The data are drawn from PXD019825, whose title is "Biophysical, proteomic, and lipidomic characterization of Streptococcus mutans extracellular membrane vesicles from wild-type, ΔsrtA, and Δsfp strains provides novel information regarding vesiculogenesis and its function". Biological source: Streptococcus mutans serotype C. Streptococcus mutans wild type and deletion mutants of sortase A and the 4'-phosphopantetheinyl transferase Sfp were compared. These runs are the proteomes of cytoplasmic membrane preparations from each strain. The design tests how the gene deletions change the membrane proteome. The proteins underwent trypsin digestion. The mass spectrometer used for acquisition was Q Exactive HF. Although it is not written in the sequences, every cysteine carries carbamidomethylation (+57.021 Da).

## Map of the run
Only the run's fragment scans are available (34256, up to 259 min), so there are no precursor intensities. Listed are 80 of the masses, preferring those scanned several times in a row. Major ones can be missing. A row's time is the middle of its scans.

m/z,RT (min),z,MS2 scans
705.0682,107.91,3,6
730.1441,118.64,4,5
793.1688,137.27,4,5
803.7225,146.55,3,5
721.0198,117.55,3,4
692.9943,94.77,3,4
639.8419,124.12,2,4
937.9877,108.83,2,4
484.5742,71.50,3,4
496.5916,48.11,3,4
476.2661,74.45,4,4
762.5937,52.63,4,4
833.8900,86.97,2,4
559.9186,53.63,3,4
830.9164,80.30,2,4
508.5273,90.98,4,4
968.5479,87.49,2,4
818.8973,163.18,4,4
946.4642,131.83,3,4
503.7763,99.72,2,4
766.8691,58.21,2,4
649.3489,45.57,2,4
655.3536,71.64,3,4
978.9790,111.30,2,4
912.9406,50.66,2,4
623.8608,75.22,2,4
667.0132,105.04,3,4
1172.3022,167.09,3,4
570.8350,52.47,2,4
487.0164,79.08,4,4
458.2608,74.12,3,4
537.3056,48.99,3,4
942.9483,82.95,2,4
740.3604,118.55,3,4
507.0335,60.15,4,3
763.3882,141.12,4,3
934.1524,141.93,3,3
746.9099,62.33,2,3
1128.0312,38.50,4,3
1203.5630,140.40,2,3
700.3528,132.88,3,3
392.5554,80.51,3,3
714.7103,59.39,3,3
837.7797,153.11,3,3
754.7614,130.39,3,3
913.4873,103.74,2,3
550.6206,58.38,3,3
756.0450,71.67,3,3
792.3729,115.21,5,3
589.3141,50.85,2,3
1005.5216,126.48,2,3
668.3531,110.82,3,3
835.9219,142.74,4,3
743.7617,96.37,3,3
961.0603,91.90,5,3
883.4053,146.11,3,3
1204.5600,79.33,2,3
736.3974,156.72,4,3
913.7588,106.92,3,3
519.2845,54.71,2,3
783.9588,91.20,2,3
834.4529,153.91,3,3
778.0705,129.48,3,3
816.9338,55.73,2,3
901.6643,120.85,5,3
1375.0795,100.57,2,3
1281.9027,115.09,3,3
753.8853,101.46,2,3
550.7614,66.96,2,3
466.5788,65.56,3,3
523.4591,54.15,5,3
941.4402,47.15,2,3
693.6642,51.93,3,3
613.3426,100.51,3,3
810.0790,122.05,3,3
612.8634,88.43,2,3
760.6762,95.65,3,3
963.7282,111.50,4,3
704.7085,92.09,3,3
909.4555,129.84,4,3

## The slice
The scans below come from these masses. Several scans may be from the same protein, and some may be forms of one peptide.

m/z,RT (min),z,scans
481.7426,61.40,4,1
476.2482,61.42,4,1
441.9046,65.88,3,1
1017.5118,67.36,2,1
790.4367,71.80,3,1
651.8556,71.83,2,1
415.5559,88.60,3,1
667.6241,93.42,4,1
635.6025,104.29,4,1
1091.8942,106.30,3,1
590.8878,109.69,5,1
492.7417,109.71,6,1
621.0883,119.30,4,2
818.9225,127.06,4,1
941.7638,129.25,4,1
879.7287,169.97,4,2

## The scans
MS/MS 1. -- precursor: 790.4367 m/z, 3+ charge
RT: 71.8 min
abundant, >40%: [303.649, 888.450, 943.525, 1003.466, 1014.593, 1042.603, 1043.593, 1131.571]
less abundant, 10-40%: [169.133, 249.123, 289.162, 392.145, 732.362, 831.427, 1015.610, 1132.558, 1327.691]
Proposed peptides:
- VLVRVDFNVPVKDGVITNDNR (0.90)
Interpreted peaks:
b9: 1042.60
b8: 943.53
y8: 888.45
y9: 1003.47
y10: 1131.57
y2: 289.16
y6: 732.36
y12: 1327.69
y7: 831.43

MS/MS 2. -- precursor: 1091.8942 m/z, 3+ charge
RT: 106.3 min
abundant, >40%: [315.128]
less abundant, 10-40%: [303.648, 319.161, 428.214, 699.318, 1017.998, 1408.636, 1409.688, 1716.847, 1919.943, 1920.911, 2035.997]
Proposed peptides:
- GEQLEAAINALKN[Deamidated]GEVLLVENTRFEDVDGK as its M+1 isotope (0.50)
- GEQLEAAINALKNGEVLLVEN[Deamidated]TRFEDVDGK as its M+1 isotope (0.05)
- none of these (0.45)
Interpreted peaks (best match):
b3: 315.13
y12: 1408.64
y3: 319.16
b4: 428.21
y17: 1919.94
b7: 699.32
y15-NH3: 1716.85
y18++: 1018.00

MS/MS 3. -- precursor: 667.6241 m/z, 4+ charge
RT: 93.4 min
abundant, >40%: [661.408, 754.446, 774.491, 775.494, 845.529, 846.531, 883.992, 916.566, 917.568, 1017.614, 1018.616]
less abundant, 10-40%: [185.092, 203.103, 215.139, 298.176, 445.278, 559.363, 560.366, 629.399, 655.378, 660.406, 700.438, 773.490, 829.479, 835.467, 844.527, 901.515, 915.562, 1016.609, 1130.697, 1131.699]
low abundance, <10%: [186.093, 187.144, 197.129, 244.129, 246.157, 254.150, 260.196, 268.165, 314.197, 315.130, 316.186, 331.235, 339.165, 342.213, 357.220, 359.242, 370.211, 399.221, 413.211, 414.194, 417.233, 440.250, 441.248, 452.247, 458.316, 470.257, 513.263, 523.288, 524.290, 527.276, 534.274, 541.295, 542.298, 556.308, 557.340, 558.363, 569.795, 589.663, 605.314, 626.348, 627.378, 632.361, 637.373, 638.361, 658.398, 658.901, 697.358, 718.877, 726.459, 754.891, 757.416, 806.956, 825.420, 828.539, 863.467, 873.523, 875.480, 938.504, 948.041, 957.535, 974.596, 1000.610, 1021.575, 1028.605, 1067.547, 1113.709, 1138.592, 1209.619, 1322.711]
Proposed peptides:
- KLGQEVVFPGVTRGEQLEAAINALK (0.99)
Interpreted peaks:
y17++: 883.99
b7: 754.45
b6: 655.38
y7: 700.44
b8: 901.52
y16++: 835.47
y8: 829.48
y4: 445.28
y6: 629.40
b5: 556.31
y5: 558.36
y17+++: 589.66
b16++: 863.47
y14++: 757.42
y2: 260.20
y18++: 957.54
y17-NH3++: 875.48
y3: 331.24
y15++: 806.96
b6-H2O: 637.37
a8: 873.52
Another precursor seems to contribute: TTLTAAITTVLAR, 2+, precursor 666.40. Ions: b2 203.10, y2 246.16, b3 316.19, y3 359.24, b4 417.23, y6 660.41, y7 773.49, y8 844.53, y9 915.56, y10 1016.61

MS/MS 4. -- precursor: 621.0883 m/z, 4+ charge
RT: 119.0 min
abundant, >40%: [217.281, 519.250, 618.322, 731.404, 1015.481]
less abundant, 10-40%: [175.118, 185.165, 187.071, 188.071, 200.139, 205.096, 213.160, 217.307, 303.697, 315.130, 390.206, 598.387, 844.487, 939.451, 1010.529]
Proposed peptides:
- GEQLEAAINALKNGEVLLVENTR (0.90)
Interpreted peaks:
y5: 618.32
y6: 731.40
y4: 519.25
b2: 187.07
b3: 315.13
int VL: 213.16
y3: 390.21
y1: 175.12
int VL-CO: 185.17
y7: 844.49

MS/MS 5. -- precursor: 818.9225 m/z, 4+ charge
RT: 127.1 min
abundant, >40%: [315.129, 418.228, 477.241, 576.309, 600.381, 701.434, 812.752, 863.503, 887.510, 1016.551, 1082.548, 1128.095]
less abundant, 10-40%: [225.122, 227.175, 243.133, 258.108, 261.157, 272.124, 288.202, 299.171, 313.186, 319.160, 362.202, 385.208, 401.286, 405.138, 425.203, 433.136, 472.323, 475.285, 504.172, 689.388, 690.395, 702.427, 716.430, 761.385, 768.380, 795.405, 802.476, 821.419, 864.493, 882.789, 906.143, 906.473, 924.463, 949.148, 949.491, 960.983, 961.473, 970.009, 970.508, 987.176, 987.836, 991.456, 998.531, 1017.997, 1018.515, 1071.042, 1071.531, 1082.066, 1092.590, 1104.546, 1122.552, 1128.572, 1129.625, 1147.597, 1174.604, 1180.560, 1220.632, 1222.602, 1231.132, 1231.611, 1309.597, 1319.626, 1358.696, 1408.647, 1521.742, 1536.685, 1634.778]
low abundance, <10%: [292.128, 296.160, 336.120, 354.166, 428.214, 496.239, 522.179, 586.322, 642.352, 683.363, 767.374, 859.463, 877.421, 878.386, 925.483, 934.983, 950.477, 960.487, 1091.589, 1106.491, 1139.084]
Proposed peptides:
- GEQLEAAINALKN[Deamidated]GEVLLVENTRFEDVDGK (0.80)
- none of these (0.20)
Interpreted peaks:
b3: 315.13
y4: 418.23
y26+++ M+1: 949.49
y3: 319.16
y12: 1408.65
y25+++ M+1: 906.47
y11: 1309.60
y18++: 1018.00
y13++: 761.39
y19++: 1082.07
y26+++: 949.15
y22++: 1231.13
y25+++: 906.14
y13: 1521.74
y17++ M+1: 960.98
y25++: 1358.70
y10: 1180.56
y22-NH3++: 1222.60
b4: 428.21
y17++: 960.49

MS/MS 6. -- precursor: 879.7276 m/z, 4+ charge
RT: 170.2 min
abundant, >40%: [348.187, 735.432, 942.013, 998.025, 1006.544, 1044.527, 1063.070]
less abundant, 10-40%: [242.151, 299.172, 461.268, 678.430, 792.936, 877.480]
Proposed peptides:
- AVAGFLLENEIAYIQEAVDN[Deamidated]PVRPFIAILGGSK (0.75)
- none of these (0.25)
Interpreted peaks:
y19++: 1006.54
b10: 1044.53
y19-NH3++: 998.03
y4: 348.19
y14++: 735.43
y20++: 1063.07
b4: 299.17
y5: 461.27
b3: 242.15
y15++: 792.94

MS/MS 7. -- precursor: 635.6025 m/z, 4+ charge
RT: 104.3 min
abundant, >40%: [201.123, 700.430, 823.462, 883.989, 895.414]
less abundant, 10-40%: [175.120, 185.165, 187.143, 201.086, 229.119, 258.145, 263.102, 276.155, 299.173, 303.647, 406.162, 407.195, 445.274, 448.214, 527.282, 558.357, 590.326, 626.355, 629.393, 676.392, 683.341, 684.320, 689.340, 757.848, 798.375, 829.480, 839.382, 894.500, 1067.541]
Compared with scan 3, the neutral mass is about 128.09 Da lighter. Recurring here: scan 3's y4, y5, y6, y7, y8 and y17++. Moved by the same mass: that scan's b6 to 527.28 (b5 here), b7 to 626.36 (b6 here).
Proposed peptides:
- LGQEVVFPGVTRGEQLEAAINALK (0.90)
Interpreted peaks:
y17++: 883.99
y7: 700.43
b3: 299.17
y6: 629.39
y8: 829.48
b6: 626.36
b5: 527.28
y5: 558.36
int GVT: 258.15
y4: 445.27

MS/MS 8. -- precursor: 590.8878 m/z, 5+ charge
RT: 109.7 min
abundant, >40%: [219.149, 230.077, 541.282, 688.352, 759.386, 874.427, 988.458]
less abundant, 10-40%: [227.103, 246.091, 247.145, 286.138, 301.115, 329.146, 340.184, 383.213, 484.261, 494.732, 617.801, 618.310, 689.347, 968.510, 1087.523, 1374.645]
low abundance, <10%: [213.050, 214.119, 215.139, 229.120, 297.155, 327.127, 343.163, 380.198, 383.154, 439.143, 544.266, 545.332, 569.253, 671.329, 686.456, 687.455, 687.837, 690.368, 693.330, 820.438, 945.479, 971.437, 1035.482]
Proposed peptides:
- NDPELGKYWASLGDGIFVNDAFGTAHR (0.99)
Interpreted peaks:
y6: 688.35
y5: 541.28
y9: 988.46
int FV-CO: 219.15
b2: 230.08
y7: 759.39
int PE: 227.10
int FV: 247.15
y9++: 494.73
int NDA: 301.12
y10: 1087.52
y3: 383.21
int VND: 329.15
y11++: 617.80
int LGD: 286.14
y4: 484.26
int PEL: 340.18
y9-NH3: 971.44
int VN: 214.12
b12++: 687.84
b5: 569.25
b4-NH3: 439.14
y7++: 380.20
y10++: 544.27
int LGDG: 343.16
b2-NH3: 213.05
b3: 327.13
y6-NH3: 671.33

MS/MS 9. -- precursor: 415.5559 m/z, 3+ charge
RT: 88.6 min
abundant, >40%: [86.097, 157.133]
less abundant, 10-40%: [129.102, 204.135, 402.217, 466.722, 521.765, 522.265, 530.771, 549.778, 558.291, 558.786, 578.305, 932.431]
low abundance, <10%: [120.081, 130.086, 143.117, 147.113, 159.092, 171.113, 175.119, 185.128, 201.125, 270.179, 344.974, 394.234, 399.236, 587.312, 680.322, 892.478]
Proposed peptides:
- KESKNDPELGK (0.90)
Interpreted peaks:
Imm-L/I: 86.10
y10++: 558.79
y2: 204.14
y1-H2O: 129.10
b10++: 549.78
y1: 147.11
y1-NH3: 130.09
b5: 587.31

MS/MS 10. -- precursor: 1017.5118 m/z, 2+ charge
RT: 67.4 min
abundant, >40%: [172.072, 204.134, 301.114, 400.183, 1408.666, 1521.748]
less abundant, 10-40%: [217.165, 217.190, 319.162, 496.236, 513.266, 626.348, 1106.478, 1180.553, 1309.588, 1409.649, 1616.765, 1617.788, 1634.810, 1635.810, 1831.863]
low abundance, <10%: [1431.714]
Proposed peptides:
- NGEVLLVENTRFEDVDGK (0.99)
Interpreted peaks:
b3: 301.11
y12: 1408.67
y13: 1521.75
b2: 172.07
b4: 400.18
y2: 204.13
y11: 1309.59
b5-NH3: 496.24
b14: 1616.77
y3: 319.16
y14-NH3: 1617.79
y10: 1180.55
b5: 513.27
b6: 626.35

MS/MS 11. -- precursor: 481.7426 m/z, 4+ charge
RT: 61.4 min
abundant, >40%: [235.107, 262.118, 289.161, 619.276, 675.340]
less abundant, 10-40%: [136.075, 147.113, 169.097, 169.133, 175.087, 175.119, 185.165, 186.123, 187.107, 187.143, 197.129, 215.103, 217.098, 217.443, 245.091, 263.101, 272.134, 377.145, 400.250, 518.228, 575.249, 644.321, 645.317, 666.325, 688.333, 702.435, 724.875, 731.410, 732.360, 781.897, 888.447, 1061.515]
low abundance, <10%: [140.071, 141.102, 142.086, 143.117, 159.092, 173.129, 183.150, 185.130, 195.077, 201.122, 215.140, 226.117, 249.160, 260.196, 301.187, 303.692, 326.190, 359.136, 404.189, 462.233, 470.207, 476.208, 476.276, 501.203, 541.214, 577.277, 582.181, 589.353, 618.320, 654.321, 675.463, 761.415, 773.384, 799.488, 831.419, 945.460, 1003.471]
Against scan 1, the neutral mass is about 445.35 Da lighter. The peaks in common include that scan's y2, y6, y7 and y8.
Proposed peptides:
- VDFNVPVKDGVITNDNR and a sodium ion in place of a proton (+21.982 Da), position not fixed by the fragments (0.90)
Interpreted peaks:
y2: 289.16
y12++: 675.34
y5: 619.28
int DFN: 377.15
y6: 732.36
a2: 187.11
y2-NH3: 272.13
y4: 518.23
y1: 175.12
y8: 888.45
b2: 215.10
y14++: 781.90
y13++: 724.88
y12-H2O++: 666.33
y3: 404.19
int PVKD[Cation:Na]GV: 618.32
y4-NH3: 501.20
b4: 476.21
b6-H2O: 654.32
int PVKD[Cation:Na]: 462.23
y10++: 577.28
y14-NH3++: 773.38
y7: 831.42

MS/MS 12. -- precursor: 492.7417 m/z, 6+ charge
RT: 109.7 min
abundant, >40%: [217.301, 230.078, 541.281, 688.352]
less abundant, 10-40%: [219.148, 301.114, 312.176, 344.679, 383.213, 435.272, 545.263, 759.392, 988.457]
Proposed peptides:
- NDPELGKYWASLGDGIFVNDAFGTAHR as its M+1 isotope (0.90)
Interpreted peaks:
y5: 541.28
y6: 688.35
b2: 230.08
y3: 383.21
y7: 759.39
int NDA: 301.11
y6++: 344.68
y9: 988.46
y2: 312.18

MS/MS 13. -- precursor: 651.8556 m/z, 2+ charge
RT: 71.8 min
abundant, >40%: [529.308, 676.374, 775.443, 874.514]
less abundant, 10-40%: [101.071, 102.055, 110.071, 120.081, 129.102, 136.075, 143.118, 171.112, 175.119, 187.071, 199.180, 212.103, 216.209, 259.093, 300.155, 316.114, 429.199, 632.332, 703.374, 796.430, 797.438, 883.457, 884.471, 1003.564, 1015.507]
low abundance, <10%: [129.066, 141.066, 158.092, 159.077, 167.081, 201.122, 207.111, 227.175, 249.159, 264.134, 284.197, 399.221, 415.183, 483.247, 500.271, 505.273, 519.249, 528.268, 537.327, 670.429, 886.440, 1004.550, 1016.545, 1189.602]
Proposed peptides:
- LGQ[Deamidated]EVVFPGVTR (0.99)
Interpreted peaks:
y7: 775.44
y6: 676.37
y5: 529.31
y8: 874.51
b2: 171.11
y1: 175.12
Imm-F: 120.08
y9: 1003.56
int GQ[Deamidated]E: 316.11
Imm-E: 102.06
a2: 143.12
b4: 429.20
b3: 300.16
int GQ[Deamidated]: 187.07
int Q[Deamidated]E: 259.09
a5: 500.27
int GQ[Deamidated]-CO: 159.08
int VT: 201.12
int GQ[Deamidated]EV: 415.18
b5: 528.27
y1-NH3: 158.09

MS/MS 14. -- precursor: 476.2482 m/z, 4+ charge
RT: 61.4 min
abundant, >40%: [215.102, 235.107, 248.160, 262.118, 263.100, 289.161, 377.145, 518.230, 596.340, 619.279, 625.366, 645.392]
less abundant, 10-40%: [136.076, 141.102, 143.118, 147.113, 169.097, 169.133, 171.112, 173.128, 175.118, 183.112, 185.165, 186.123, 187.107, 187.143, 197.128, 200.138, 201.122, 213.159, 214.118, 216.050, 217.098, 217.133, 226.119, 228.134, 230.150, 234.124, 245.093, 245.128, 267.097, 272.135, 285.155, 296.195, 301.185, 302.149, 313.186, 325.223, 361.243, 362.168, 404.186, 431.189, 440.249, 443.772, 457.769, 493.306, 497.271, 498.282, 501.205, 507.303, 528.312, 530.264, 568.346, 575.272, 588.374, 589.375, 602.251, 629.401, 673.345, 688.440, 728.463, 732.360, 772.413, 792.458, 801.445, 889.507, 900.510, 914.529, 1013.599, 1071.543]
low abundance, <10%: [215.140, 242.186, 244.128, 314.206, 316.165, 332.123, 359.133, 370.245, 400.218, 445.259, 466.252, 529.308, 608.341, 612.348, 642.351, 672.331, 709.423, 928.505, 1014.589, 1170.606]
Against scan 11, the neutral mass is about 21.98 Da lighter. Shared peaks include scan 11's b2, y1, y2, y3, y4, y5 and y6.
Proposed peptides:
- VDFNVPVKDGVITNDNR (0.99)
Interpreted peaks:
y2: 289.16
y5: 619.28
b2: 215.10
y4: 518.23
int DFN: 377.15
int PVKDGV: 596.34
a2: 187.11
b10: 1071.54
int PVKDG: 497.27
y1: 175.12
y2-NH3: 272.14
y4-NH3: 501.21
b3: 362.17
y3: 404.19
int VPV: 296.20
b5: 575.27
y5-NH3: 602.25
int PVKD: 440.25
int PVK: 325.22
y6: 732.36
int VKDG: 400.22
b6: 672.33
int VIT: 314.21
b12++: 642.35
b11: 1170.61
Another precursor seems to contribute: IKNKTESLVPFGLNITK, 4+, precursor 476.28. Ions: y1 147.11, b2 242.19, y2 248.16, y3 361.24, y5 588.37, y6 645.39, y7 792.46, b7 801.45, y8 889.51, b8 914.53, b9 1013.60

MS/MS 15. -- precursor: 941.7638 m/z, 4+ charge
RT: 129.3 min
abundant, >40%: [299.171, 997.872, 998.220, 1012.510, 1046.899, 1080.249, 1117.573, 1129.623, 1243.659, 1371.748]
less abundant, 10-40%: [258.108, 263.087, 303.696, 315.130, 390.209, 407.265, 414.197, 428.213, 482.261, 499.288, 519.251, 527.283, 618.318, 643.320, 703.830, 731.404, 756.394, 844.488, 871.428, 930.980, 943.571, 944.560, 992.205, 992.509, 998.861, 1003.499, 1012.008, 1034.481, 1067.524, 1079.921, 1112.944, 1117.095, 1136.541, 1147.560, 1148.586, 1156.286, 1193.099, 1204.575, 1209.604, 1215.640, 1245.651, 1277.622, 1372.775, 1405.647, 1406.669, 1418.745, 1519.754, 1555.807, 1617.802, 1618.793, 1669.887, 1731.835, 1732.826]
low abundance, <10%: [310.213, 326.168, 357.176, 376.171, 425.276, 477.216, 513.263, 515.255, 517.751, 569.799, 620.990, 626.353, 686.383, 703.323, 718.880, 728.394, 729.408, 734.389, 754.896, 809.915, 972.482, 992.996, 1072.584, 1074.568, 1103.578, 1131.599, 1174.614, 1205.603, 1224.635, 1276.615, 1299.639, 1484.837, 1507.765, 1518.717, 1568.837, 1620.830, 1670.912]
Against scan 7, this peptide measures about 1224.65 Da heavier. Shared peaks include scan 7's b3, b5 and b6.
Proposed peptides:
- LGQEVVFPGVTRGEQLEAAINALKNGEVLLVENTR (0.90)
Interpreted peaks:
y11: 1243.66
y30+++ M+1: 1080.25
b3: 299.17
y10: 1129.62
y12: 1371.75
y29+++: 1046.90
y28+++: 997.87
y7: 844.49
y6: 731.40
b4: 428.21
y30+++: 1079.92
b5: 527.28
y5: 618.32
int GQE: 315.13
int GQEV: 414.20
y4: 519.25
b7-NH3: 756.39
a5: 499.29
y31+++: 1112.94
y3: 390.21
int QEV: 357.18
y13: 1484.84
y12++: 686.38
b6: 626.35
y9: 1072.58
b22-H2O++: 1131.60

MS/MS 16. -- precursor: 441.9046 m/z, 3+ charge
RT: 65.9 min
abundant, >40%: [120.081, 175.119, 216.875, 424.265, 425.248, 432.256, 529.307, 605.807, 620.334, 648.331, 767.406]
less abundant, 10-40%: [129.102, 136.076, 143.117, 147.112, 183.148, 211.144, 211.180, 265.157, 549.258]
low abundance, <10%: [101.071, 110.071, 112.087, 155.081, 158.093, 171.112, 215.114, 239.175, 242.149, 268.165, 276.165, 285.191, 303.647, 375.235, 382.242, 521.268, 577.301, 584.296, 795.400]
Compared with scan 13, the neutral mass is about 21.00 Da heavier. Shared peaks include scan 13's b2, y1 and y5. Moved by the same mass: scan 13's b5 to 549.26.
Proposed peptides:
- LGQEVVFPGVTR + a sodium ion in place of a proton (+21.982 Da) (site open) (0.90)
Interpreted peaks:
Imm-F: 120.08
y5: 529.31
y1: 175.12
y4: 432.26
a7: 767.41
b6: 648.33
y11++: 605.81
a6: 620.33
y5++: 265.16
b5: 549.26
a2: 143.12
b2: 171.11
y3: 375.24
y1-NH3: 158.09
y10++: 577.30
Imm-Q: 101.07
a5: 521.27
Imm-R-NH3: 112.09
b7: 795.40
int PG: 155.08
y2: 276.17

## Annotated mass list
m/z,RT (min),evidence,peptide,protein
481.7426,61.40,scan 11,"VDFNVPVKDGVITNDNR, carrying a sodium ion in place of a proton (+21.982 Da) at an undetermined site",pgk
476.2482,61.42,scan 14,VDFNVPVKDGVITNDNR,pgk
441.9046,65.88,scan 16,"LGQEVVFPGVTR, carrying a sodium ion in place of a proton (+21.982 Da) at an undetermined site",a variant or close relative of pgk
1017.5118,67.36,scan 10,NGEVLLVENTRFEDVDGK,pgk
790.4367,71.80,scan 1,VLVRVDFNVPVKDGVITNDNR,pgk
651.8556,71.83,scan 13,LGQ[Deamidated]EVVFPGVTR,a variant or close relative of pgk
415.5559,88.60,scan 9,KESKNDPELGK,pgk
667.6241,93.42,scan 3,KLGQEVVFPGVTRGEQLEAAINALK,a variant or close relative of pgk
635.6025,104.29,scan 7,LGQEVVFPGVTRGEQLEAAINALK,a variant or close relative of pgk
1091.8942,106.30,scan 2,GEQLEAAINALKN[Deamidated]GEVLLVENTRFEDVDGK as its M+1 isotope (uncertain),"pgk, if the peptide is right"
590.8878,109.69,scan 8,NDPELGKYWASLGDGIFVNDAFGTAHR,pgk
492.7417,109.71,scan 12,NDPELGKYWASLGDGIFVNDAFGTAHR as its M+1 isotope,pgk
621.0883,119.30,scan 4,GEQLEAAINALKNGEVLLVENTR,pgk
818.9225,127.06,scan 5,GEQLEAAINALKN[Deamidated]GEVLLVENTRFEDVDGK (uncertain),"pgk, if the peptide is right"
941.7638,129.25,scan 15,LGQEVVFPGVTRGEQLEAAINALKNGEVLLVENTR,a variant or close relative of pgk
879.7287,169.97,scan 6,AVAGFLLENEIAYIQEAVDN[Deamidated]PVRPFIAILGGSK (uncertain),"pgk, if the peptide is right"

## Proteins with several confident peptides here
- Scans 1, 3, 4, 7, 8, 9, 10, 11, 12, 13, 14, 15 and 16: 10 peptides of Phosphoglycerate kinase (pgk, Q8DVV2) or of its close relatives. Scans 2, 5 and 6 may belong here too.